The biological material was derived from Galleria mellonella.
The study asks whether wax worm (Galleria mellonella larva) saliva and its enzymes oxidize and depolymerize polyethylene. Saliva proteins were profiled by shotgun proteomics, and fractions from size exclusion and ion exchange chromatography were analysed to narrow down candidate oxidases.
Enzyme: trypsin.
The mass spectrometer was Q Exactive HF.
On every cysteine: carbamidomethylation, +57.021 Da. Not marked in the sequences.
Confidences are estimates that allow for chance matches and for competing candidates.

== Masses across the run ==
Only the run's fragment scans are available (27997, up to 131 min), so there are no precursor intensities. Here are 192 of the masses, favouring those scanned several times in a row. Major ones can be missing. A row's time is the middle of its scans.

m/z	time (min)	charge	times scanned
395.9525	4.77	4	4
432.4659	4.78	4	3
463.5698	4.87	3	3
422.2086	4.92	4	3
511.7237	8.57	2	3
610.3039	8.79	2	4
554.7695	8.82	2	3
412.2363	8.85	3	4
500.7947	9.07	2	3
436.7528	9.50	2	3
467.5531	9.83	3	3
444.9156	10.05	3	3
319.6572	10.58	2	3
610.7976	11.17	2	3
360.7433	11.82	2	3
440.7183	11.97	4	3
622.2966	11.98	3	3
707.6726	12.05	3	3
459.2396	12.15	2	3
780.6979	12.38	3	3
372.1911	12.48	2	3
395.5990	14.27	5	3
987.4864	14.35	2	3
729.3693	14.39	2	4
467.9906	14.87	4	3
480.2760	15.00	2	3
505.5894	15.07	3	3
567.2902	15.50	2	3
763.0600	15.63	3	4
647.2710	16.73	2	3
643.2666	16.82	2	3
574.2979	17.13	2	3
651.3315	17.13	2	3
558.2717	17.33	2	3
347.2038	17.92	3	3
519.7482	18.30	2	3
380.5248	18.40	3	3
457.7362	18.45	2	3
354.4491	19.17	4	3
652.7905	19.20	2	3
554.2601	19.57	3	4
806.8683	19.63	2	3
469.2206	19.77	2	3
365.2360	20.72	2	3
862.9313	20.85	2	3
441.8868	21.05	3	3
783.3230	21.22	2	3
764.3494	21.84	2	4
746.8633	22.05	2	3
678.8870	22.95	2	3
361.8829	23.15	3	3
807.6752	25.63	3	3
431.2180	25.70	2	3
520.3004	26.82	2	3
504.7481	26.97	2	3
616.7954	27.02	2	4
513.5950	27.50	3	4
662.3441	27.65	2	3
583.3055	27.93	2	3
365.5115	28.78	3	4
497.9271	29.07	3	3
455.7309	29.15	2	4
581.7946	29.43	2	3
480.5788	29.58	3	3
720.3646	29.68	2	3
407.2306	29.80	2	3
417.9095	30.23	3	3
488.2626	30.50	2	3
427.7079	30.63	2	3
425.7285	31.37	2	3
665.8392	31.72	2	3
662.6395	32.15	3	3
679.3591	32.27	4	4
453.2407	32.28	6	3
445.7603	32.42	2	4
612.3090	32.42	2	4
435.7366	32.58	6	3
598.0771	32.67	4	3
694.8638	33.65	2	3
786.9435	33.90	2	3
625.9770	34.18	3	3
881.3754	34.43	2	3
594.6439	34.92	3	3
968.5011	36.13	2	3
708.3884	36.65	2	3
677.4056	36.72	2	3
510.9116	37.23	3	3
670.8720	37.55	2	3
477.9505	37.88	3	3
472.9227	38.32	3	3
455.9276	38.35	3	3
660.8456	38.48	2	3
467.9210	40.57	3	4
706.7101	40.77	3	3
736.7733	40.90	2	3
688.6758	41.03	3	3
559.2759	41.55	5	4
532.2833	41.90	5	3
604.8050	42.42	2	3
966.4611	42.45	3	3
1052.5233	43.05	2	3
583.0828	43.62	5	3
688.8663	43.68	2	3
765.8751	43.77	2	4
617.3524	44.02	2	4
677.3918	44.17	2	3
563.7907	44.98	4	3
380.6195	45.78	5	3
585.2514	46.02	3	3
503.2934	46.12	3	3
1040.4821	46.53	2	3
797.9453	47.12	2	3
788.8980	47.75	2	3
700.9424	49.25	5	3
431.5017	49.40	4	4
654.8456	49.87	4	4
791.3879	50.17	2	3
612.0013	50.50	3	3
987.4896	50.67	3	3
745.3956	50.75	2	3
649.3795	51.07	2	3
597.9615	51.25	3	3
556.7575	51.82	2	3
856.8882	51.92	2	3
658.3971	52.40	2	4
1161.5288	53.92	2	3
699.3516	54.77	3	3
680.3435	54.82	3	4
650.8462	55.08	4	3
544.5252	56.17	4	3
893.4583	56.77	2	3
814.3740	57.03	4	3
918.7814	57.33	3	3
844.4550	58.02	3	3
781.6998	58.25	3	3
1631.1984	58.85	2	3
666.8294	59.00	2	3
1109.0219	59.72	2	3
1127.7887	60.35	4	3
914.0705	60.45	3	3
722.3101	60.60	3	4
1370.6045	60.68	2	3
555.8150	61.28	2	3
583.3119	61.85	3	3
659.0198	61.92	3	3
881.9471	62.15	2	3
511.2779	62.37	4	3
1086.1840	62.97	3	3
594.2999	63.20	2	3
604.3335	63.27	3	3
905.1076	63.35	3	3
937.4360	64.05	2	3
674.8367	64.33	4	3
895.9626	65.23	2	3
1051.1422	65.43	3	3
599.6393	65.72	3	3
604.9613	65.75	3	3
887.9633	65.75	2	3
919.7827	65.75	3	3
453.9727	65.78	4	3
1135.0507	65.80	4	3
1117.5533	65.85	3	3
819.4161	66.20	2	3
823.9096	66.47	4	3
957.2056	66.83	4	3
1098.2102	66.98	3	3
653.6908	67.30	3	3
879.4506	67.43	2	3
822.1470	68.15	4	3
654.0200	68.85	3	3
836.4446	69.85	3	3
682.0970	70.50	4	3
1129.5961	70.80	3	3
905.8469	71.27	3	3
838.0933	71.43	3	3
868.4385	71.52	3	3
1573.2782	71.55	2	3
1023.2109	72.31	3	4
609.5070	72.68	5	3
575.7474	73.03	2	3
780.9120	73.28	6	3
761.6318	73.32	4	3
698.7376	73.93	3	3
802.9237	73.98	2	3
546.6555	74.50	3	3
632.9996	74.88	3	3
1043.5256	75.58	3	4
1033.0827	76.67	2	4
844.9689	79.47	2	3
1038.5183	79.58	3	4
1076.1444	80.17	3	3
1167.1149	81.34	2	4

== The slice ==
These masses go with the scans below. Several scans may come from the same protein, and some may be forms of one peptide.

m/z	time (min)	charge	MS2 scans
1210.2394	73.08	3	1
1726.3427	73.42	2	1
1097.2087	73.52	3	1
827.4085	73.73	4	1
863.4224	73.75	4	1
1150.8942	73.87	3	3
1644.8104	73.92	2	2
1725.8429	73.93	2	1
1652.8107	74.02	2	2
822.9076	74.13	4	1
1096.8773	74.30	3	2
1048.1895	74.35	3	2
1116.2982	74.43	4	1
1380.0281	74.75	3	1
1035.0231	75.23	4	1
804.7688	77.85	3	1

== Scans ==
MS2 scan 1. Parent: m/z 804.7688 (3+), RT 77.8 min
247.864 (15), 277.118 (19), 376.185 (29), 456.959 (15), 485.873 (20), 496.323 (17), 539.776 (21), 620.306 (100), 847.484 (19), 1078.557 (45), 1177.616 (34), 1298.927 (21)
Ranking: {"APIPEGNITQGVIFELLPFNDK": "tentative"}
Annotation: 376.185 -> y3; 620.306 -> y5; 1078.557 -> b11; 1177.616 -> b12; 277.118 -> int FE

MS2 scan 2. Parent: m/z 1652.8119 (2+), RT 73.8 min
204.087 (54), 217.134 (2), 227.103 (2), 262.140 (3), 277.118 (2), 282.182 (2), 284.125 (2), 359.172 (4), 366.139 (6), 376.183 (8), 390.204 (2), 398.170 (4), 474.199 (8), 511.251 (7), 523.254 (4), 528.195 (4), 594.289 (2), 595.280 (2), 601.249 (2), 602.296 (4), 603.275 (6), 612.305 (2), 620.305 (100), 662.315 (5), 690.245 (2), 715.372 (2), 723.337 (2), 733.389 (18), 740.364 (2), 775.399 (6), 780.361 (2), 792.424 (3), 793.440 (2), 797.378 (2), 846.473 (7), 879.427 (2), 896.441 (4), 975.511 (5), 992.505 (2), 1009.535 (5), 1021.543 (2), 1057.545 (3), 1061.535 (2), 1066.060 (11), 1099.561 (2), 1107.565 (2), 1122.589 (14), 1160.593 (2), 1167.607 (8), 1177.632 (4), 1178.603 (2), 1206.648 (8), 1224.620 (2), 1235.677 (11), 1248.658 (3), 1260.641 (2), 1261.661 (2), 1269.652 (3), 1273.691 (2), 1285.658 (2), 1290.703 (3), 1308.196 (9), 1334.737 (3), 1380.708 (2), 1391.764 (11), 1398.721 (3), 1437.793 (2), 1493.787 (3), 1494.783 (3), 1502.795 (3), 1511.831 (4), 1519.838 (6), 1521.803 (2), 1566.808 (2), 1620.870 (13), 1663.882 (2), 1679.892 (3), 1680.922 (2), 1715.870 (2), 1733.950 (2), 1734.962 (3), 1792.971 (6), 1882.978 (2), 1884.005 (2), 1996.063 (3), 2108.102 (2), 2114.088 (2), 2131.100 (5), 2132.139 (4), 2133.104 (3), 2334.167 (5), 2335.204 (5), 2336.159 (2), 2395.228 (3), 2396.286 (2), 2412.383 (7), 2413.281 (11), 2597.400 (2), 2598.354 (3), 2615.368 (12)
Ranking: {"APIPEGN(HexNAc2Hex3)ITQGVIFELLPFNDK": "good"}
Annotation: 262.140 -> y2; 376.183 -> y3; 523.254 -> y4; 620.305 -> y5; 733.389 -> y6; 846.473 -> y7; 975.511 -> y8; 1122.589 -> y9; 1235.677 -> y10; 1334.737 -> y11; 1391.764 -> y12; 1519.838 -> y13; 1620.870 -> y14; 1733.950 -> y15; 2131.100 -> y19; 1066.060 -> y19++; 282.182 -> b3; 792.424 -> b8; 1021.543 -> b10; 1177.632 -> b12; 1290.703 -> b13; 1437.793 -> b14; 1566.808 -> b15; 1679.892 -> b16; 1792.971 -> b17; 602.296 -> y5-H2O; 603.275 -> y5-NH3; 715.372 -> y6-H2O; 1502.795 -> y13-NH3; 2114.088 -> y19-NH3; 1057.545 -> y19-NH3++; 662.315 -> b7-NH3; 775.399 -> b8-NH3; 1061.535 -> b11-NH3; 1160.593 -> b12-NH3; 1273.691 -> b13-NH3; 2133.104 -> b20-H2O; 204.087 -> HexNAc; 366.139 -> HexHexNAc; 528.195 -> Hex2HexNAc; 1206.648 -> Y0++; 1308.196 -> Y1++; 2615.368 -> Y1; 227.103 -> int PE; 277.118 -> int FE; 284.125 -> int PEG; 359.172 -> int PFN; 390.204 -> int IFE; 398.170 -> int PEGN; 474.199 -> int PFND; 511.251 -> int PEGNI; 1734.962 -> y15 iso1

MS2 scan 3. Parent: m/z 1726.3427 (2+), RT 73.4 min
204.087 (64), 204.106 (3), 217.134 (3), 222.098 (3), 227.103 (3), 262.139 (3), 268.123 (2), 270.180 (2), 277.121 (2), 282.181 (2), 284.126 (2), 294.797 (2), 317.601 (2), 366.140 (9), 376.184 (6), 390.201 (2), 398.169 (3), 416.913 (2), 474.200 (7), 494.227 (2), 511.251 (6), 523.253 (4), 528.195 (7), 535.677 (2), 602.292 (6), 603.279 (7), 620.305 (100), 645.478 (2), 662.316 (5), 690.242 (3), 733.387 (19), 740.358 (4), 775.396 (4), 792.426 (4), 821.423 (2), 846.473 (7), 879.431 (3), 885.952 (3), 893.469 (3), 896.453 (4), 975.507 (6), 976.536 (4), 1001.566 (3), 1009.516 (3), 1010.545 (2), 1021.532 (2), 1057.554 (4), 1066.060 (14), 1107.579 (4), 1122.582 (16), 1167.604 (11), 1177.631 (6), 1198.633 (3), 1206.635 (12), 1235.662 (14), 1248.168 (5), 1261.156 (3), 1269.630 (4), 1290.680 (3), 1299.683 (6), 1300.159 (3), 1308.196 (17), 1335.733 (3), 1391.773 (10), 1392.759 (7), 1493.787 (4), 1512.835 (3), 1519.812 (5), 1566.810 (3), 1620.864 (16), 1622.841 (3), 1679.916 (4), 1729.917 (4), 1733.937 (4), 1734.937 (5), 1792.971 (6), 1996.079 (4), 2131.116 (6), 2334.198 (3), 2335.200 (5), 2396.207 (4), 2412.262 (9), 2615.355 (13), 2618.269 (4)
Ranking: {"APIPEGNITQGVIFELLPFNDK carrying about 1038 Da of N-glycan of unsettled composition, taking the precursor as the M+1 isotope peak": "good"}
Annotation: 262.139 -> y2; 376.184 -> y3; 523.253 -> y4; 620.305 -> y5; 733.387 -> y6; 846.473 -> y7; 975.507 -> y8; 1122.582 -> y9; 1235.662 -> y10; 1391.773 -> y12; 1519.812 -> y13; 1620.864 -> y14; 1733.937 -> y15; 2131.116 -> y19; 1066.060 -> y19++; 282.181 -> b3; 792.426 -> b8; 893.469 -> b9; 1021.532 -> b10; 1177.631 -> b12; 1290.680 -> b13; 1566.810 -> b15; 1679.916 -> b16; 1792.971 -> b17; 602.292 -> y5-H2O; 603.279 -> y5-NH3; 1057.554 -> y19-NH3++; 662.316 -> b7-NH3; 775.396 -> b8-NH3; 204.087 -> HexNAc; 366.140 -> HexHexNAc; 528.195 -> Hex2HexNAc; 1206.635 -> Y0++; 1308.196 -> Y1++; 2412.262 -> Y0; 2615.355 -> Y1; 227.103 -> int PE; 270.180 -> int GVI; 284.126 -> int PEG; 390.201 -> int IFE; 398.169 -> int PEGN; 474.200 -> int PFND; 511.251 -> int PEGNI; 1734.937 -> y15 iso1

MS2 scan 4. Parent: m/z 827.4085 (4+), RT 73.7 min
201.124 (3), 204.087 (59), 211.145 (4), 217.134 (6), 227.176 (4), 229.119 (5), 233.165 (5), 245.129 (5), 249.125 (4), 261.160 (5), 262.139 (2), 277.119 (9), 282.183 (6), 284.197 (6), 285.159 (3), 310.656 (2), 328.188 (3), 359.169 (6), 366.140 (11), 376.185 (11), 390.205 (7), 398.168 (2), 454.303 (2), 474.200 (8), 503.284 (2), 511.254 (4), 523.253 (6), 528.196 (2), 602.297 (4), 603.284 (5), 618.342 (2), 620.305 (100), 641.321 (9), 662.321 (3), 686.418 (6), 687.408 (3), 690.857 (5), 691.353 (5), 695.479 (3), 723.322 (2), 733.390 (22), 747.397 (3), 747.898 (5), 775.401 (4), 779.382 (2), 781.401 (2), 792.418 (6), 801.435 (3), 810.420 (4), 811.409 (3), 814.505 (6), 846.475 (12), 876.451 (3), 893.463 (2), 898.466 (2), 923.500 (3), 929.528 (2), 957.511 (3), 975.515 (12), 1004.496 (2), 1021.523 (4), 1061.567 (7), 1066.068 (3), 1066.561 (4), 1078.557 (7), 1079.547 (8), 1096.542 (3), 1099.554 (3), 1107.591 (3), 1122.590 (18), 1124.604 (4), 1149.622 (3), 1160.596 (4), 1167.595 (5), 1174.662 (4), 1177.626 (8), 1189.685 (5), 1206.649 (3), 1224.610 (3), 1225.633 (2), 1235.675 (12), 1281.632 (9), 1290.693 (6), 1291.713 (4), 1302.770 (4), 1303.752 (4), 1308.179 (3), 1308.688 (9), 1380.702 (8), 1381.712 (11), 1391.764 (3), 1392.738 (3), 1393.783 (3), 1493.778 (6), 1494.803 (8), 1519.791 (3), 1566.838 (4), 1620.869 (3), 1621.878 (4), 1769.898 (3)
Ranking: {"APIPEGN(HexNAc2Hex3)ITQGVIFELLPFNDK picked at isotope +2": "good"}
Annotation: 262.139 -> y2; 376.185 -> y3; 523.253 -> y4; 620.305 -> y5; 310.656 -> y5++; 733.390 -> y6; 846.475 -> y7; 975.515 -> y8; 1122.590 -> y9; 1235.675 -> y10; 618.342 -> y10++; 1391.764 -> y12; 1620.869 -> y14; 1066.068 -> y19++; 282.183 -> b3; 792.418 -> b8; 893.463 -> b9; 1021.523 -> b10; 1078.557 -> b11; 1177.626 -> b12; 1290.693 -> b13; 1566.838 -> b15; 602.297 -> y5-H2O; 603.284 -> y5-NH3; 957.511 -> y8-H2O; 662.321 -> b7-NH3; 775.401 -> b8-NH3; 876.451 -> b9-NH3; 1004.496 -> b10-NH3; 1160.596 -> b12-NH3; 1149.622 -> a12; 204.087 -> HexNAc; 366.140 -> HexHexNAc; 528.196 -> Hex2HexNAc; 1206.649 -> Y0++; 1308.179 -> Y1++; 211.145 -> int PI; 217.134 -> int PF-CO; 227.176 -> int LL; 233.165 -> int IF-CO; 245.129 -> int PF; 249.125 -> int FE-CO; 261.160 -> int IF; 277.119 -> int FE; 390.205 -> int IFE; 398.168 -> int PEGN; 474.200 -> int PFND; 503.284 -> int IFEL; 511.254 -> int PEGNI; 1066.561 -> y19++ iso1; 1308.688 -> Y1++ iso1; 1621.878 -> y14 iso1

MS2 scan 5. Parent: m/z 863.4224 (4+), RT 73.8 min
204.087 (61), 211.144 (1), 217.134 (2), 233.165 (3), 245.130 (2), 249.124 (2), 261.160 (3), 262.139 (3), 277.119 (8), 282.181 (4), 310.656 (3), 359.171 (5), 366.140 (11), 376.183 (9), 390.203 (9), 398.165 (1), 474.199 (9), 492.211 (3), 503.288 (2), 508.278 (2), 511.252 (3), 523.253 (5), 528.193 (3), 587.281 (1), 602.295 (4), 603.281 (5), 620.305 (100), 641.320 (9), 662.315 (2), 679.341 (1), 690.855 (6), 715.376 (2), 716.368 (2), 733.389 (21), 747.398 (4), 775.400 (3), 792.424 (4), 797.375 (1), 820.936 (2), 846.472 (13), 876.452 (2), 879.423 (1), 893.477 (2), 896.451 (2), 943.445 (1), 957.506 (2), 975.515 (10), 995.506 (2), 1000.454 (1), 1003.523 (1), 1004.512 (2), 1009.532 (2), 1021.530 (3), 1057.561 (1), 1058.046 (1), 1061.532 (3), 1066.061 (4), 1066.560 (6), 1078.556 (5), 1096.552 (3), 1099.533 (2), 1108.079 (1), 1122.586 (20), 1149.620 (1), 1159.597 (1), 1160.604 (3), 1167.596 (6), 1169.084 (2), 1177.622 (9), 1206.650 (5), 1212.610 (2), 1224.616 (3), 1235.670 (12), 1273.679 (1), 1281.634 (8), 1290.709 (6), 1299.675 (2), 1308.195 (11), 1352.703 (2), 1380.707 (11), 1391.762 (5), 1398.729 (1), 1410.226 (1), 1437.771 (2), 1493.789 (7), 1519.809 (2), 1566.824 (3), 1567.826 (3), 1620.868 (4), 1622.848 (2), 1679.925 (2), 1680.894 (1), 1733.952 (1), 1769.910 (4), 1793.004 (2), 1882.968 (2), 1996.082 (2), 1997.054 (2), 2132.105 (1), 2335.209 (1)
Ranking: {"APIPEGNITQGVIFELLPFNDK carrying about 1038 Da of N-glycan of unsettled composition": "good"}
Annotation: 262.139 -> y2; 376.183 -> y3; 523.253 -> y4; 620.305 -> y5; 310.656 -> y5++; 733.389 -> y6; 846.472 -> y7; 975.515 -> y8; 1122.586 -> y9; 1235.670 -> y10; 1391.762 -> y12; 1519.809 -> y13; 1620.868 -> y14; 1733.952 -> y15; 1066.061 -> y19++; 282.181 -> b3; 508.278 -> b5; 679.341 -> b7; 792.424 -> b8; 893.477 -> b9; 1021.530 -> b10; 1078.556 -> b11; 1177.622 -> b12; 1290.709 -> b13; 1437.771 -> b14; 1566.824 -> b15; 1793.004 -> b17; 602.295 -> y5-H2O; 603.281 -> y5-NH3; 715.376 -> y6-H2O; 716.368 -> y6-NH3; 957.506 -> y8-H2O; 662.315 -> b7-NH3; 775.400 -> b8-NH3; 876.452 -> b9-NH3; 1003.523 -> b10-H2O; 1004.512 -> b10-NH3; 1061.532 -> b11-NH3; 1160.604 -> b12-NH3; 1273.679 -> b13-NH3; 204.087 -> HexNAc; 366.140 -> HexHexNAc; 528.193 -> Hex2HexNAc; 1206.650 -> Y0++; 1308.195 -> Y1++; 211.144 -> int PI; 217.134 -> int PF-CO; 233.165 -> int IF-CO; 245.130 -> int PF; 249.124 -> int FE-CO; 261.160 -> int IF; 277.119 -> int FE; 359.171 -> int PFN; 390.203 -> int IFE; 398.165 -> int PEGN; 474.199 -> int PFND; 503.288 -> int IFEL; 511.252 -> int PEGNI; 1066.560 -> y19++ iso1; 1567.826 -> b15 iso1

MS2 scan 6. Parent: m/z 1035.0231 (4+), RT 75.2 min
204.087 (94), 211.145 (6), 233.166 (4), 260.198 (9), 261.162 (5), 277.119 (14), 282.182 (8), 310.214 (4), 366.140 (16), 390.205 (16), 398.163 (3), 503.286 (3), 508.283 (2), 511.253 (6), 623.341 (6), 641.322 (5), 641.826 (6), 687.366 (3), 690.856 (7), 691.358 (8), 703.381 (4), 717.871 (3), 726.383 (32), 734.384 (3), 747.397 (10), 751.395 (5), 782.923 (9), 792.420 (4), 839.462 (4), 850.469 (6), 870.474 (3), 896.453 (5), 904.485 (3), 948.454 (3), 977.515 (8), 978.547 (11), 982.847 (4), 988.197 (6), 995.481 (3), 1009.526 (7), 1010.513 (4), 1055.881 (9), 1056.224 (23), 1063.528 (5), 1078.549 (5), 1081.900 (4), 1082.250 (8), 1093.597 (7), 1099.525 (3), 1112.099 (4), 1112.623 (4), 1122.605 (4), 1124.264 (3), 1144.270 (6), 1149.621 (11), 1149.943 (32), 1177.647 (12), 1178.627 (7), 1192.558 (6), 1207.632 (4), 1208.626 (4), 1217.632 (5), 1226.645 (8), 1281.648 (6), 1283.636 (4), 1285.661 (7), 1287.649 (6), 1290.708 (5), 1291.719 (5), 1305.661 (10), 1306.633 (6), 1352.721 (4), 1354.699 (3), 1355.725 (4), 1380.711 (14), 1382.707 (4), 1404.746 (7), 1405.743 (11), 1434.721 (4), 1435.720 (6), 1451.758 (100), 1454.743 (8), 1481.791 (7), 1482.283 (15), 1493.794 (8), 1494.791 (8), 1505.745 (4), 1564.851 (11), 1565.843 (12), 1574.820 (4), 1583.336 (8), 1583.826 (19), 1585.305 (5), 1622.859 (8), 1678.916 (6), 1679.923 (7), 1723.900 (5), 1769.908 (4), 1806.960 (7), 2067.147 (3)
Ranking: {"APIPEGN(HexNAc2Hex3)ITQGVIFELLPFNDKVQSFELK picked at isotope +1": "good"}
Annotation: 260.198 -> y2; 623.341 -> y5; 751.395 -> y6; 850.469 -> y7; 978.547 -> y8; 1093.597 -> y9; 1207.632 -> y10; 1354.699 -> y11; 1451.758 -> y12; 726.383 -> y12++; 1564.851 -> y13; 782.923 -> y13++; 839.462 -> y14++; 1806.960 -> y15; 977.515 -> y16++; 2067.147 -> y17; 1112.099 -> y19++; 1226.645 -> y21++; 1481.791 -> y26++; 988.197 -> y26+++; 282.182 -> b3; 508.283 -> b5; 792.420 -> b8; 1078.549 -> b11; 1290.708 -> b13; 1679.923 -> b16; 734.384 -> y6-NH3; 1434.721 -> y12-NH3; 717.871 -> y12-NH3++; 1217.632 -> y21-H2O++; 204.087 -> HexNAc; 366.140 -> HexHexNAc; 1081.900 -> Y0+++; 1149.621 -> Y1+++; 1723.900 -> Y1++; 211.145 -> int PI; 233.166 -> int IF-CO; 261.162 -> int IF; 277.119 -> int FE; 390.205 -> int IFE; 503.286 -> int IFEL; 511.253 -> int PEGNI; 1208.626 -> y10 iso1; 1291.719 -> b13 iso1; 1435.720 -> y12-NH3 iso1; 1482.283 -> y26++ iso1; 1565.843 -> y13 iso1

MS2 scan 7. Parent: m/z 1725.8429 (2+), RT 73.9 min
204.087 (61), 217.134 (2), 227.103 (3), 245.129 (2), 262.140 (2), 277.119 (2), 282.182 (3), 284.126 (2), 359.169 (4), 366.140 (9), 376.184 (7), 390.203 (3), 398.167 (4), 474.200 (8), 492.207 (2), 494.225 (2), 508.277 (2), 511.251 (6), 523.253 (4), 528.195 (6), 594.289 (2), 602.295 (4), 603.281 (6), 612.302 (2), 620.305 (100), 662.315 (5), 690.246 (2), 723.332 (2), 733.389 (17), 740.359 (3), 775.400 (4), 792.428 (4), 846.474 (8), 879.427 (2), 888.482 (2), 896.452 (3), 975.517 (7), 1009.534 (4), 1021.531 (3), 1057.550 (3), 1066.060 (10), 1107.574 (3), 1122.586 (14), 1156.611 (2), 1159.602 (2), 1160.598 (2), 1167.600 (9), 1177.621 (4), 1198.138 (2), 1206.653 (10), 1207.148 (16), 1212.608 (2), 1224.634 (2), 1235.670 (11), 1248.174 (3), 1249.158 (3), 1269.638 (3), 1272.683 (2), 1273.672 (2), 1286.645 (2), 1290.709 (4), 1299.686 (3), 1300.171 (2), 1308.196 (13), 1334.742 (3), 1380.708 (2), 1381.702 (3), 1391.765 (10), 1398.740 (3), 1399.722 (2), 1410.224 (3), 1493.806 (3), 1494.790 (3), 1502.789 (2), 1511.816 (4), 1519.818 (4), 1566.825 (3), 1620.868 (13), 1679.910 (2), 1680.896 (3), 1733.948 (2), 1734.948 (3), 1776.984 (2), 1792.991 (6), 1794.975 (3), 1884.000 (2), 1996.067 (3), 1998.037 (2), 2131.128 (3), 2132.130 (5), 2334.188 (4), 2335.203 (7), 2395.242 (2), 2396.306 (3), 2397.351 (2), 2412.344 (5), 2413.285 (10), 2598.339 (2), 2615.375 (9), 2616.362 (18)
Ranking: {"APIPEGNITQGVIFELLPFNDK with an N-glycan of about 1038 Da, composition not settled": "good"}
Annotation: 262.140 -> y2; 376.184 -> y3; 523.253 -> y4; 620.305 -> y5; 733.389 -> y6; 846.474 -> y7; 975.517 -> y8; 1122.586 -> y9; 1235.670 -> y10; 1334.742 -> y11; 1391.765 -> y12; 1519.818 -> y13; 1620.868 -> y14; 1733.948 -> y15; 2131.128 -> y19; 1066.060 -> y19++; 282.182 -> b3; 508.277 -> b5; 792.428 -> b8; 1021.531 -> b10; 1177.621 -> b12; 1290.709 -> b13; 1566.825 -> b15; 1679.910 -> b16; 1792.991 -> b17; 602.295 -> y5-H2O; 603.281 -> y5-NH3; 1502.789 -> y13-NH3; 1057.550 -> y19-NH3++; 662.315 -> b7-NH3; 775.400 -> b8-NH3; 1160.598 -> b12-NH3; 1273.672 -> b13-NH3; 204.087 -> HexNAc; 366.140 -> HexHexNAc; 528.195 -> Hex2HexNAc; 1206.653 -> Y0++; 1308.196 -> Y1++; 2615.375 -> Y1; 217.134 -> int PF-CO; 227.103 -> int PE; 245.129 -> int PF; 277.119 -> int FE; 284.126 -> int PEG; 359.169 -> int PFN; 390.203 -> int IFE; 398.167 -> int PEGN; 474.200 -> int PFND; 511.251 -> int PEGNI; 612.302 -> int PEGNIT; 1207.148 -> Y0++ iso1; 1734.948 -> y15 iso1; 2132.130 -> y19 iso1; 2616.362 -> Y1 iso1

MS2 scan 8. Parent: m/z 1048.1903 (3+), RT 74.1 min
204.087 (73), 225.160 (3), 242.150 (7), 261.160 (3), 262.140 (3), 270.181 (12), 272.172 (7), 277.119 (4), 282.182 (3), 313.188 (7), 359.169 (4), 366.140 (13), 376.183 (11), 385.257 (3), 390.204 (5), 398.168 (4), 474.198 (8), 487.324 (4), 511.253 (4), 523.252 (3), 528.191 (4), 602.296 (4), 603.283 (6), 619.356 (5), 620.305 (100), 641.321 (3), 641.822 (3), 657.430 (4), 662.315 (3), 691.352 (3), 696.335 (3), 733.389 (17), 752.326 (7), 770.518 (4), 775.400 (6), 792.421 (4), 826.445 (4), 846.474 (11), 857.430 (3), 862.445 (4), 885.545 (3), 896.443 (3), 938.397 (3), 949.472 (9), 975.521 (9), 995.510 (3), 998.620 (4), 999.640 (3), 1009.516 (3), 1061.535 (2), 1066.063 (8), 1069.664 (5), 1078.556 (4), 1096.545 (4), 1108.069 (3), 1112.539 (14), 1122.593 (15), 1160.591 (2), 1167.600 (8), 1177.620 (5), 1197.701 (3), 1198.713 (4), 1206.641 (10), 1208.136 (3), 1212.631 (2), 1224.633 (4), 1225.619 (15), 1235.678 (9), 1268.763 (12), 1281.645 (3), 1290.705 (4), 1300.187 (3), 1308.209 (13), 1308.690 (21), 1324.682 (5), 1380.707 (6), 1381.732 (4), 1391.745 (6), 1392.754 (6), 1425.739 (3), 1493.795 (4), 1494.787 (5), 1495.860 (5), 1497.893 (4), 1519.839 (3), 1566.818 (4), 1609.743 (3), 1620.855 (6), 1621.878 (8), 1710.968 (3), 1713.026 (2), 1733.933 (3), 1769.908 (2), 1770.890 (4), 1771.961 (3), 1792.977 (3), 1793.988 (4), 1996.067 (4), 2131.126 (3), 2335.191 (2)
Ranking: {"APIPEGN(HexNAc2Hex2)ITQGVIFELLPFNDK": "good"}
Annotation: 262.140 -> y2; 376.183 -> y3; 523.252 -> y4; 620.305 -> y5; 733.389 -> y6; 846.474 -> y7; 975.521 -> y8; 1122.593 -> y9; 1235.678 -> y10; 1391.745 -> y12; 1519.839 -> y13; 1620.855 -> y14; 1733.933 -> y15; 2131.126 -> y19; 1066.063 -> y19++; 282.182 -> b3; 792.421 -> b8; 1078.556 -> b11; 1177.620 -> b12; 1290.705 -> b13; 1566.818 -> b15; 1792.977 -> b17; 602.296 -> y5-H2O; 603.283 -> y5-NH3; 662.315 -> b7-NH3; 775.400 -> b8-NH3; 1061.535 -> b11-NH3; 1160.591 -> b12-NH3; 204.087 -> HexNAc; 366.140 -> HexHexNAc; 528.191 -> Hex2HexNAc; 1206.641 -> Y0++; 1308.209 -> Y1++; 261.160 -> int IF; 270.181 -> int GVI; 277.119 -> int FE; 390.204 -> int IFE; 398.168 -> int PEGN; 474.198 -> int PFND; 511.253 -> int PEGNI; 1392.754 -> y12 iso1; 1793.988 -> b17 iso1

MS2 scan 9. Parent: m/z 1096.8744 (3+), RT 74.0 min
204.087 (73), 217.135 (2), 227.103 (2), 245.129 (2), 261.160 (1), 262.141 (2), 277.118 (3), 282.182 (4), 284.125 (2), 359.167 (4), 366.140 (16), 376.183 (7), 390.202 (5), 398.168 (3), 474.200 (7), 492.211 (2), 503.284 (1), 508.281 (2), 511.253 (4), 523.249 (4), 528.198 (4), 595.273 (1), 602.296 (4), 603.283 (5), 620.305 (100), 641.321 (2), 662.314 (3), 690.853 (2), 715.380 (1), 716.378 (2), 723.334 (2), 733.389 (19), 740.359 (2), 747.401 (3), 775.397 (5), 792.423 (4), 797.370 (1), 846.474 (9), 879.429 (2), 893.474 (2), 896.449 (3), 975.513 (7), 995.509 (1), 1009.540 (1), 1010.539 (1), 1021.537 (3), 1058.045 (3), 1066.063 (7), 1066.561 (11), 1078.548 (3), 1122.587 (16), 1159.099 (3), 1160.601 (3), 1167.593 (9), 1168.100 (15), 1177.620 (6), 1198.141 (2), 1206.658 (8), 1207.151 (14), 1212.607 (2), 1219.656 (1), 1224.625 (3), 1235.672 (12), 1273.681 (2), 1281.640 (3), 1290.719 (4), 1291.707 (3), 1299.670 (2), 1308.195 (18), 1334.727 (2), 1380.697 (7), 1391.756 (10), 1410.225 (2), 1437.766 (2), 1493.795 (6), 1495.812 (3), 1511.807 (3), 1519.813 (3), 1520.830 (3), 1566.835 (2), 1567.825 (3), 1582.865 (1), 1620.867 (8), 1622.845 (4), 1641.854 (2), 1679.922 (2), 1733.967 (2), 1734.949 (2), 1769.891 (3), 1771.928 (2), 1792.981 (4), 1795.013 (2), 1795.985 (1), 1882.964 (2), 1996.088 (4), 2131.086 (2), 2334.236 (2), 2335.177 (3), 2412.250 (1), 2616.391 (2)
Ranking: {"APIPEGNITQGVIFELLPFNDK plus an N-glycan near 876 Da; its composition is open": "good"}
Annotation: 262.141 -> y2; 376.183 -> y3; 523.249 -> y4; 620.305 -> y5; 733.389 -> y6; 846.474 -> y7; 975.513 -> y8; 1122.587 -> y9; 1235.672 -> y10; 1334.727 -> y11; 1391.756 -> y12; 1519.813 -> y13; 1620.867 -> y14; 1733.967 -> y15; 2131.086 -> y19; 1066.063 -> y19++; 282.182 -> b3; 508.281 -> b5; 792.423 -> b8; 893.474 -> b9; 1021.537 -> b10; 1078.548 -> b11; 1177.620 -> b12; 1290.719 -> b13; 1437.766 -> b14; 1566.835 -> b15; 1679.922 -> b16; 1792.981 -> b17; 602.296 -> y5-H2O; 603.283 -> y5-NH3; 715.380 -> y6-H2O; 662.314 -> b7-NH3; 775.397 -> b8-NH3; 1160.601 -> b12-NH3; 1273.681 -> b13-NH3; 204.087 -> HexNAc; 366.140 -> HexHexNAc; 528.198 -> Hex2HexNAc; 1206.658 -> Y0++; 1308.195 -> Y1++; 2412.250 -> Y0; 217.135 -> int PF-CO; 227.103 -> int PE; 245.129 -> int PF; 261.160 -> int IF; 277.118 -> int FE; 284.125 -> int PEG; 390.202 -> int IFE; 398.168 -> int PEGN; 474.200 -> int PFND; 503.284 -> int IFEL; 511.253 -> int PEGNI; 1066.561 -> y19++ iso1; 1207.151 -> Y0++ iso1; 1567.825 -> b15 iso1

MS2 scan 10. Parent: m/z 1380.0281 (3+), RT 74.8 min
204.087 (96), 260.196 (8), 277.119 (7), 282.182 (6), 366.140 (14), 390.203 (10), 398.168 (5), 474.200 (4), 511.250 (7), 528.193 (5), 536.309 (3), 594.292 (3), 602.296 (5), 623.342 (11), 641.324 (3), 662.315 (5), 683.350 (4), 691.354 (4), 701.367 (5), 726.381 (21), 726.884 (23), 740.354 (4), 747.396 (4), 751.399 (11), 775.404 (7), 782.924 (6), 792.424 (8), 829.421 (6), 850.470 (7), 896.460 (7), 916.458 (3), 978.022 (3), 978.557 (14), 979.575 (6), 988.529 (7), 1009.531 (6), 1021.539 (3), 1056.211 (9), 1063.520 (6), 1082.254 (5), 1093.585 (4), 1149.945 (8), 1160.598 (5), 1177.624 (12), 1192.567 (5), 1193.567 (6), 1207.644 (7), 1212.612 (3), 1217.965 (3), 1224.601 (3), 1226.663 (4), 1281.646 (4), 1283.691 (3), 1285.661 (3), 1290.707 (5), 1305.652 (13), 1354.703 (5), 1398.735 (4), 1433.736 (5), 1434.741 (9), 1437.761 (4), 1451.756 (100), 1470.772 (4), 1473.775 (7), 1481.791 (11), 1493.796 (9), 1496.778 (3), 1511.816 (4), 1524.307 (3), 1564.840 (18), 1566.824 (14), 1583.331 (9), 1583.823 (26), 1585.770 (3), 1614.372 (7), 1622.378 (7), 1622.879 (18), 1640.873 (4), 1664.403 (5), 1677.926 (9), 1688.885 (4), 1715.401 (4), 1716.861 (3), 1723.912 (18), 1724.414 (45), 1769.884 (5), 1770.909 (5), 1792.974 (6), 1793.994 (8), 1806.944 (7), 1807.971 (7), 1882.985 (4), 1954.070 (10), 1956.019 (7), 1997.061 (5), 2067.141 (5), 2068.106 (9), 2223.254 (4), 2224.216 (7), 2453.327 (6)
Ranking: {"APIPEGN(HexNAc2Hex3)ITQGVIFELLPFNDKVQSFELK picked at isotope +2": "good"}
Annotation: 260.196 -> y2; 536.309 -> y4; 623.342 -> y5; 751.399 -> y6; 850.470 -> y7; 978.557 -> y8; 1093.585 -> y9; 1207.644 -> y10; 1354.703 -> y11; 1451.756 -> y12; 726.381 -> y12++; 1564.840 -> y13; 782.924 -> y13++; 1677.926 -> y14; 1226.663 -> y21++; 1481.791 -> y26++; 282.182 -> b3; 792.424 -> b8; 1021.539 -> b10; 1177.624 -> b12; 1290.707 -> b13; 1566.824 -> b15; 1792.974 -> b17; 1433.736 -> y12-H2O; 1434.741 -> y12-NH3; 662.315 -> b7-NH3; 775.404 -> b8-NH3; 1160.598 -> b12-NH3; 204.087 -> HexNAc; 366.140 -> HexHexNAc; 528.193 -> Hex2HexNAc; 1622.378 -> Y0++; 1723.912 -> Y1++; 277.119 -> int FE; 390.203 -> int IFE; 398.168 -> int PEGN; 474.200 -> int PFND; 511.250 -> int PEGNI; 602.296 -> int PFNDK; 701.367 -> int PFNDKV; 726.884 -> y12++ iso1; 1622.879 -> Y0++ iso1; 1724.414 -> Y1++ iso1

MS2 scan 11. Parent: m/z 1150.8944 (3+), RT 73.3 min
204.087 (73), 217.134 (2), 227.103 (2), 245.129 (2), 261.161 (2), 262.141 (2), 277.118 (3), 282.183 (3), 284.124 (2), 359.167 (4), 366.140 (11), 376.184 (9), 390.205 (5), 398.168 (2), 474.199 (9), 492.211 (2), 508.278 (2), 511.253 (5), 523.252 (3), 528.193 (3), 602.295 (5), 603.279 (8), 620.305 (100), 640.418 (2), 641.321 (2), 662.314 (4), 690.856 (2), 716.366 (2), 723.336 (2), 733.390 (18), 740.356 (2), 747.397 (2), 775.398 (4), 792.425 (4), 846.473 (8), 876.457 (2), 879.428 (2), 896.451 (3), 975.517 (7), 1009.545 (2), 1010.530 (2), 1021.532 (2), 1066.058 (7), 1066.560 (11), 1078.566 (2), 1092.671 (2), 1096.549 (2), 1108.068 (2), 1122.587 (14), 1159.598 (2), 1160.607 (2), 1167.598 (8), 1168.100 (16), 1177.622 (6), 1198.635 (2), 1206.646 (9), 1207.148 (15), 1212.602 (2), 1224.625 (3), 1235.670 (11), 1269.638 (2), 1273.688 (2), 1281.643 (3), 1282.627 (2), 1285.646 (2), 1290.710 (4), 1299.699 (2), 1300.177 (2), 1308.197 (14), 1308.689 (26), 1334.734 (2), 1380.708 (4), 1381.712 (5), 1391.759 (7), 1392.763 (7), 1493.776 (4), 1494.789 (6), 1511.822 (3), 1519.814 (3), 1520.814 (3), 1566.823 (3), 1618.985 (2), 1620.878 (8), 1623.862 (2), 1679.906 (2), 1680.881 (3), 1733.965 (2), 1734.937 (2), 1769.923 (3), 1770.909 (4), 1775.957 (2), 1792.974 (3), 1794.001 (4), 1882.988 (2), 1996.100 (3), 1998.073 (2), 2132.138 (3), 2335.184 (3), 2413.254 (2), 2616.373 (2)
Ranking: {"APIPEGNITQGVIFELLPFNDK, glycosylated (about 1038 Da of glycan, composition uncertain)": "good"}
Annotation: 262.141 -> y2; 376.184 -> y3; 523.252 -> y4; 620.305 -> y5; 733.390 -> y6; 846.473 -> y7; 975.517 -> y8; 1122.587 -> y9; 1235.670 -> y10; 1334.734 -> y11; 1391.759 -> y12; 1519.814 -> y13; 1620.878 -> y14; 1733.965 -> y15; 1066.058 -> y19++; 282.183 -> b3; 508.278 -> b5; 792.425 -> b8; 1021.532 -> b10; 1078.566 -> b11; 1177.622 -> b12; 1290.710 -> b13; 1566.823 -> b15; 1679.906 -> b16; 1792.974 -> b17; 602.295 -> y5-H2O; 603.279 -> y5-NH3; 716.366 -> y6-NH3; 662.314 -> b7-NH3; 775.398 -> b8-NH3; 1160.607 -> b12-NH3; 1273.688 -> b13-NH3; 1775.957 -> b17-NH3; 204.087 -> HexNAc; 366.140 -> HexHexNAc; 528.193 -> Hex2HexNAc; 1206.646 -> Y0++; 1308.197 -> Y1++; 217.134 -> int PF-CO; 227.103 -> int PE; 245.129 -> int PF; 261.161 -> int IF; 277.118 -> int FE; 284.124 -> int PEG; 390.205 -> int IFE; 398.168 -> int PEGN; 474.199 -> int PFND; 511.253 -> int PEGNI; 1066.560 -> y19++ iso1; 1207.148 -> Y0++ iso1; 1308.689 -> Y1++ iso1; 1392.763 -> y12 iso1; 1520.814 -> y13 iso1

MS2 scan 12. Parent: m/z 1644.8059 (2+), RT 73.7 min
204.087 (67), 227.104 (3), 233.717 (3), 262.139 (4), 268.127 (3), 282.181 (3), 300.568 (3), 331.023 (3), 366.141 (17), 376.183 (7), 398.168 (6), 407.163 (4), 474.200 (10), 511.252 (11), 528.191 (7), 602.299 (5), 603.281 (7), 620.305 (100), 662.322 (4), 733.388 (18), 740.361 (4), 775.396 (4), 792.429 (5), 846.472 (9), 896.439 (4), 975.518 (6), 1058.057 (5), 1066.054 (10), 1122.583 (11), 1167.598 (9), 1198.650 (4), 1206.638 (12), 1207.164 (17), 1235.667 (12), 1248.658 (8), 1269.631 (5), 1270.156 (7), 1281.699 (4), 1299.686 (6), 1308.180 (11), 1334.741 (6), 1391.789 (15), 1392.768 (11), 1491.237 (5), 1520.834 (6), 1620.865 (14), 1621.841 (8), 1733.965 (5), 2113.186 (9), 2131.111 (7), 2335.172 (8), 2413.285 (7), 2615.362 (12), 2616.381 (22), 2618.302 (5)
Ranking: {"APIPEGNITQGVIFELLPFNDK carrying about 876 Da of N-glycan of unsettled composition": "good"}
Annotation: 262.139 -> y2; 376.183 -> y3; 620.305 -> y5; 733.388 -> y6; 846.472 -> y7; 975.518 -> y8; 1122.583 -> y9; 1235.667 -> y10; 1334.741 -> y11; 1620.865 -> y14; 2131.111 -> y19; 1066.054 -> y19++; 282.181 -> b3; 792.429 -> b8; 602.299 -> y5-H2O; 603.281 -> y5-NH3; 775.396 -> b8-NH3; 204.087 -> HexNAc; 366.141 -> HexHexNAc; 528.191 -> Hex2HexNAc; 1206.638 -> Y0++; 1308.180 -> Y1++; 2615.362 -> Y1; 227.104 -> int PE; 398.168 -> int PEGN; 474.200 -> int PFND; 511.252 -> int PEGNI; 2616.381 -> Y1 iso1

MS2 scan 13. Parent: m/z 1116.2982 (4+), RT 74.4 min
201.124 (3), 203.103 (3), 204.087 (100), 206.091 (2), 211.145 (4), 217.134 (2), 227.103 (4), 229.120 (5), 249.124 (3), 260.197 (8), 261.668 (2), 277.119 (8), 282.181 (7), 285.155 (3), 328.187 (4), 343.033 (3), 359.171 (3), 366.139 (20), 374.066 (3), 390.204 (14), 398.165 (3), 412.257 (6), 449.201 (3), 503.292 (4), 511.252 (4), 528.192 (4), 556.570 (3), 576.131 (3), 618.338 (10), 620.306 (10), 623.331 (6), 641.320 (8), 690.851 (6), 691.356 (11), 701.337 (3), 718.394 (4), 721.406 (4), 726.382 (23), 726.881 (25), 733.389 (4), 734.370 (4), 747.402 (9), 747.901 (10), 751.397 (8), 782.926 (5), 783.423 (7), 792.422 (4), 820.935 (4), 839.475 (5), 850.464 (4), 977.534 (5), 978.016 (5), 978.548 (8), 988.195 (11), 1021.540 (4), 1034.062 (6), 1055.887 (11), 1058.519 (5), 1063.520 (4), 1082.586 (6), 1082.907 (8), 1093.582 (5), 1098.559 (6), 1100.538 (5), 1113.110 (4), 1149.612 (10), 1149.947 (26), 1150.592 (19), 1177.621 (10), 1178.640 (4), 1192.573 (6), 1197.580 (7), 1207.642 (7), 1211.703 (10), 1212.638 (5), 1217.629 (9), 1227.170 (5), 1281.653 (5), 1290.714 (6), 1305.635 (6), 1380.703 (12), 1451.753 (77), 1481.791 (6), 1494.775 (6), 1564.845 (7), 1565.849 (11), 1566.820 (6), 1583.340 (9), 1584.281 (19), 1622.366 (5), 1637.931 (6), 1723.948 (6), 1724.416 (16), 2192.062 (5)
Ranking: {"APIPEGN(HexNAc2Hex5)ITQGVIFELLPFNDKVQSFELK picked at isotope +2": "good"}
Annotation: 260.197 -> y2; 623.331 -> y5; 751.397 -> y6; 850.464 -> y7; 978.548 -> y8; 1093.582 -> y9; 1207.642 -> y10; 1451.753 -> y12; 726.382 -> y12++; 1564.845 -> y13; 782.926 -> y13++; 839.475 -> y14++; 977.534 -> y16++; 1034.062 -> y17++; 1481.791 -> y26++; 988.195 -> y26+++; 282.181 -> b3; 792.422 -> b8; 1021.540 -> b10; 1177.621 -> b12; 1290.714 -> b13; 1566.820 -> b15; 733.389 -> y6-H2O; 734.370 -> y6-NH3; 204.087 -> HexNAc; 366.139 -> HexHexNAc; 528.192 -> Hex2HexNAc; 1149.612 -> Y1+++; 1622.366 -> Y0++; 211.145 -> int PI; 227.103 -> int PE; 249.124 -> int FE-CO; 277.119 -> int FE; 285.155 -> int GNI; 359.171 -> int PFN; 390.204 -> int IFE; 398.165 -> int PEGN; 511.252 -> int PEGNI; 726.881 -> y12++ iso1; 783.423 -> y13++ iso1; 1149.947 -> Y1+++ iso1; 1565.849 -> y13 iso1

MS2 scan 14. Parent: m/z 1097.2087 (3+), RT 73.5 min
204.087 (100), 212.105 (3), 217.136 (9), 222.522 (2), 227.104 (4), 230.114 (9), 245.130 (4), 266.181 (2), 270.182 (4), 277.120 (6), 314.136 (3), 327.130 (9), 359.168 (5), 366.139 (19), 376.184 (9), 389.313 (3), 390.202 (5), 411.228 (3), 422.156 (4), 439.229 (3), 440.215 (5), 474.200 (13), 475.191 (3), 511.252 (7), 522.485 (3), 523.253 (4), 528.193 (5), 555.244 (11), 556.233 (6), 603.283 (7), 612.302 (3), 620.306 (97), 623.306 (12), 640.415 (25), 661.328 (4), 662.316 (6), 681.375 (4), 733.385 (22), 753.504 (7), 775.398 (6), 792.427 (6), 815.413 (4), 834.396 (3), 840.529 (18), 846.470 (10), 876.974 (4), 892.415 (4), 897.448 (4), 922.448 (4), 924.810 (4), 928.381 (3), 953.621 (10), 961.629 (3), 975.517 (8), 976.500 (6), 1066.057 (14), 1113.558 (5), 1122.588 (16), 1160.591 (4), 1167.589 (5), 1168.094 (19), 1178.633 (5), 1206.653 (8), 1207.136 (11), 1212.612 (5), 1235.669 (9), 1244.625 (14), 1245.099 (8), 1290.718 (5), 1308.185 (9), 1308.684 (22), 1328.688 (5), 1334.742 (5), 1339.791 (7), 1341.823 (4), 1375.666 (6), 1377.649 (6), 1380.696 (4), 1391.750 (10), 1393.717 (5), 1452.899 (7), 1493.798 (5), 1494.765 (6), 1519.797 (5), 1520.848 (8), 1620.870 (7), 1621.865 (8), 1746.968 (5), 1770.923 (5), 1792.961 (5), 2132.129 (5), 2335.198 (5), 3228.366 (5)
Ranking: {"APIPEGNITQGVIFELLPFNDK carrying about 876 Da of N-glycan of unsettled composition, taking the precursor as the M+1 isotope peak": "good"}
Annotation: 376.184 -> y3; 523.253 -> y4; 620.306 -> y5; 733.385 -> y6; 846.470 -> y7; 975.517 -> y8; 1122.588 -> y9; 1235.669 -> y10; 1334.742 -> y11; 1391.750 -> y12; 1620.870 -> y14; 1066.057 -> y19++; 792.427 -> b8; 1290.718 -> b13; 603.283 -> y5-NH3; 661.328 -> b7-H2O; 662.316 -> b7-NH3; 775.398 -> b8-NH3; 1160.591 -> b12-NH3; 204.087 -> HexNAc; 366.139 -> HexHexNAc; 528.193 -> Hex2HexNAc; 1206.653 -> Y0++; 1308.185 -> Y1++; 212.105 -> int TQ-H2O; 217.136 -> int PF-CO; 227.104 -> int PE; 230.114 -> int TQ; 245.130 -> int PF; 270.182 -> int GVI; 277.120 -> int FE; 390.202 -> int IFE; 474.200 -> int PFND; 511.252 -> int PEGNI; 612.302 -> int PEGNIT; 1308.684 -> Y1++ iso1; 1621.865 -> y14 iso1

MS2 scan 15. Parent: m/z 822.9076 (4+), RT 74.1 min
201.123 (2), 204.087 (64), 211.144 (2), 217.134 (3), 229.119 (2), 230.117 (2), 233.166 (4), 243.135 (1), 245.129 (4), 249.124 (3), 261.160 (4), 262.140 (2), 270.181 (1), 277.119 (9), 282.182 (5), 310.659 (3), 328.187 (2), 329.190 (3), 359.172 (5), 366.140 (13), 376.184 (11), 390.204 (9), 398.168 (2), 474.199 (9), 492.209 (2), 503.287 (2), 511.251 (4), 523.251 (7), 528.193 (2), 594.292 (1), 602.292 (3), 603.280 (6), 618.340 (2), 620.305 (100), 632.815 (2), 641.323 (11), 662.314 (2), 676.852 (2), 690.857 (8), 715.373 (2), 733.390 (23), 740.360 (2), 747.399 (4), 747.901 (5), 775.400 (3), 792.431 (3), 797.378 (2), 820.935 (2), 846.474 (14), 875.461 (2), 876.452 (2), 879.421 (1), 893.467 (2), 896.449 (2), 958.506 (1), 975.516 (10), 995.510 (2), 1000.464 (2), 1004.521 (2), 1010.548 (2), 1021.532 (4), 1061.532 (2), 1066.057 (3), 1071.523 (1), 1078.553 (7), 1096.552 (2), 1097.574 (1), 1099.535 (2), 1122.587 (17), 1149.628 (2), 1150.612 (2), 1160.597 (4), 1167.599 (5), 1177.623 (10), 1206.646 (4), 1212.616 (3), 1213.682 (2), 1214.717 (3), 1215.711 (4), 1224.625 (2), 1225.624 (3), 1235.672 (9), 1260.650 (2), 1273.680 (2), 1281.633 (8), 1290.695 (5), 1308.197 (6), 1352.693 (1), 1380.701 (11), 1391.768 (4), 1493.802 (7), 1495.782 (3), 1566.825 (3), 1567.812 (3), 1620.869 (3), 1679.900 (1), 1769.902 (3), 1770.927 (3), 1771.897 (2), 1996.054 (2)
Ranking: {"APIPEGNITQGVIFELLPFNDK plus an N-glycan near 876 Da; its composition is open": "good"}
Annotation: 262.140 -> y2; 376.184 -> y3; 523.251 -> y4; 620.305 -> y5; 310.659 -> y5++; 733.390 -> y6; 846.474 -> y7; 975.516 -> y8; 1122.587 -> y9; 1235.672 -> y10; 618.340 -> y10++; 1391.768 -> y12; 1620.869 -> y14; 1066.057 -> y19++; 282.182 -> b3; 792.431 -> b8; 893.467 -> b9; 1021.532 -> b10; 1078.553 -> b11; 1177.623 -> b12; 1566.825 -> b15; 1679.900 -> b16; 602.292 -> y5-H2O; 603.280 -> y5-NH3; 715.373 -> y6-H2O; 662.314 -> b7-NH3; 775.400 -> b8-NH3; 875.461 -> b9-H2O; 876.452 -> b9-NH3; 1061.532 -> b11-NH3; 1160.597 -> b12-NH3; 1273.680 -> b13-NH3; 1149.628 -> a12; 204.087 -> HexNAc; 366.140 -> HexHexNAc; 528.193 -> Hex2HexNAc; 1206.646 -> Y0++; 1308.197 -> Y1++; 211.144 -> int PI; 217.134 -> int PF-CO; 233.166 -> int IF-CO; 243.135 -> int EL; 245.129 -> int PF; 249.124 -> int FE-CO; 261.160 -> int IF; 270.181 -> int GVI; 277.119 -> int FE; 359.172 -> int PFN; 390.204 -> int IFE; 398.168 -> int PEGN; 474.199 -> int PFND; 503.287 -> int IFEL; 511.251 -> int PEGNI

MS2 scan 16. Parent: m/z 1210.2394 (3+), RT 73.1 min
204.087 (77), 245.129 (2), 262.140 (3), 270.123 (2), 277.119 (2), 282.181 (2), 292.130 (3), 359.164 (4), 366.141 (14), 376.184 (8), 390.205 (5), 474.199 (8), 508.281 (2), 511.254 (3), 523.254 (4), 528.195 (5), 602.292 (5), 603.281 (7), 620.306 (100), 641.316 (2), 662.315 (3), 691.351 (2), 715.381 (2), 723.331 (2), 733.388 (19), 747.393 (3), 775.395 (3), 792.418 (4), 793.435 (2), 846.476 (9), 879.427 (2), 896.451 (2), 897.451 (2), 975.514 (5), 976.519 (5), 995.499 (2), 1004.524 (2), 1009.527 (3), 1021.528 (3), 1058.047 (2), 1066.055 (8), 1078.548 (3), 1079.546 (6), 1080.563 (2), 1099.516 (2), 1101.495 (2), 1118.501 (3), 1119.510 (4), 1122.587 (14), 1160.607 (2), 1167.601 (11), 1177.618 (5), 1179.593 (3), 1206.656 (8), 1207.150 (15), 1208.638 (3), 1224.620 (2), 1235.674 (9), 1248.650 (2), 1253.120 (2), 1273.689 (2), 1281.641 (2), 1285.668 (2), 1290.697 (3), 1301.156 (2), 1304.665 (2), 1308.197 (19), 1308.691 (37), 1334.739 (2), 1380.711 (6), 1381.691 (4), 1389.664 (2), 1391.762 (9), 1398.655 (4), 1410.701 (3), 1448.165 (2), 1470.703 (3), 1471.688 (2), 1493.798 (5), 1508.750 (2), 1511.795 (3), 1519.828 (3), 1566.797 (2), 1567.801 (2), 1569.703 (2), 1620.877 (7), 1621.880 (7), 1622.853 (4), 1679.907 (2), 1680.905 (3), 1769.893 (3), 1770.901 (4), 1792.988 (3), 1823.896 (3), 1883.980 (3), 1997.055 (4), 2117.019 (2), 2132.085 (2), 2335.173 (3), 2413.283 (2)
Ranking: {"APIPEGN(HexNAc2Hex5)ITQGVIFELLPFNDK": "good"}
Annotation: 262.140 -> y2; 376.184 -> y3; 523.254 -> y4; 620.306 -> y5; 733.388 -> y6; 846.476 -> y7; 975.514 -> y8; 1122.587 -> y9; 1235.674 -> y10; 1334.739 -> y11; 1391.762 -> y12; 1519.828 -> y13; 1620.877 -> y14; 1066.055 -> y19++; 282.181 -> b3; 508.281 -> b5; 792.418 -> b8; 1021.528 -> b10; 1078.548 -> b11; 1177.618 -> b12; 1290.697 -> b13; 1566.797 -> b15; 1679.907 -> b16; 1792.988 -> b17; 602.292 -> y5-H2O; 603.281 -> y5-NH3; 715.381 -> y6-H2O; 662.315 -> b7-NH3; 775.395 -> b8-NH3; 1004.524 -> b10-NH3; 1160.607 -> b12-NH3; 1273.689 -> b13-NH3; 204.087 -> HexNAc; 366.141 -> HexHexNAc; 528.195 -> Hex2HexNAc; 1206.656 -> Y0++; 1308.197 -> Y1++; 245.129 -> int PF; 277.119 -> int FE; 390.205 -> int IFE; 474.199 -> int PFND; 511.254 -> int PEGNI; 976.519 -> y8 iso1; 1207.150 -> Y0++ iso1; 1308.691 -> Y1++ iso1; 1567.801 -> b15 iso1; 1621.880 -> y14 iso1; 1680.905 -> b16 iso1

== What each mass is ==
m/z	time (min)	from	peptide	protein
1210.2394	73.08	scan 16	APIPEGN(HexNAc2Hex5)ITQGVIFELLPFNDK	Apl
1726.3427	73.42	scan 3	APIPEGNITQGVIFELLPFNDK with an N-glycan of about 1038 Da, composition not settled, taking the precursor as the M+1 isotope peak	Apl
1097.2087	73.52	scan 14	APIPEGNITQGVIFELLPFNDK carrying about 876 Da of N-glycan of unsettled composition, taking the precursor as the M+1 isotope peak	Apl
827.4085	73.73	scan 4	APIPEGN(HexNAc2Hex3)ITQGVIFELLPFNDK picked at isotope +2	Apl
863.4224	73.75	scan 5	APIPEGNITQGVIFELLPFNDK with an N-glycan of about 1038 Da, composition not settled	Apl
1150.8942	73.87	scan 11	APIPEGNITQGVIFELLPFNDK with an N-glycan of about 1038 Da, composition not settled	Apl
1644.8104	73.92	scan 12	APIPEGNITQGVIFELLPFNDK, glycosylated (about 876 Da of glycan, composition uncertain)	Apl
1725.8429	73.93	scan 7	APIPEGNITQGVIFELLPFNDK carrying about 1038 Da of N-glycan of unsettled composition	Apl
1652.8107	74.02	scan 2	APIPEGN(HexNAc2Hex3)ITQGVIFELLPFNDK	Apl
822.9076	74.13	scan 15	APIPEGNITQGVIFELLPFNDK plus an N-glycan near 876 Da; its composition is open	Apl
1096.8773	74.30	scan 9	APIPEGNITQGVIFELLPFNDK carrying about 876 Da of N-glycan of unsettled composition	Apl
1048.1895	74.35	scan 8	APIPEGN(HexNAc2Hex2)ITQGVIFELLPFNDK	Apl
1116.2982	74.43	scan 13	APIPEGN(HexNAc2Hex5)ITQGVIFELLPFNDKVQSFELK picked at isotope +2	Apl
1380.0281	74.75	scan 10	APIPEGN(HexNAc2Hex3)ITQGVIFELLPFNDKVQSFELK picked at isotope +2	Apl
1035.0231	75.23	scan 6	APIPEGN(HexNAc2Hex3)ITQGVIFELLPFNDKVQSFELK picked at isotope +1	Apl
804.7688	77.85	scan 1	APIPEGNITQGVIFELLPFNDK (uncertain)	Apl, if the peptide is right

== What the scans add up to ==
- Scans 2, 3, 4, 5, 6, 7, 8, 9, 10, 11, 12, 13, 14, 15 and 16: 2 peptides of apyrase (Apl, A0A3G1T1Q5). These scans cover residues 395-423 of its 545 residues. Scan 1 may belong here too.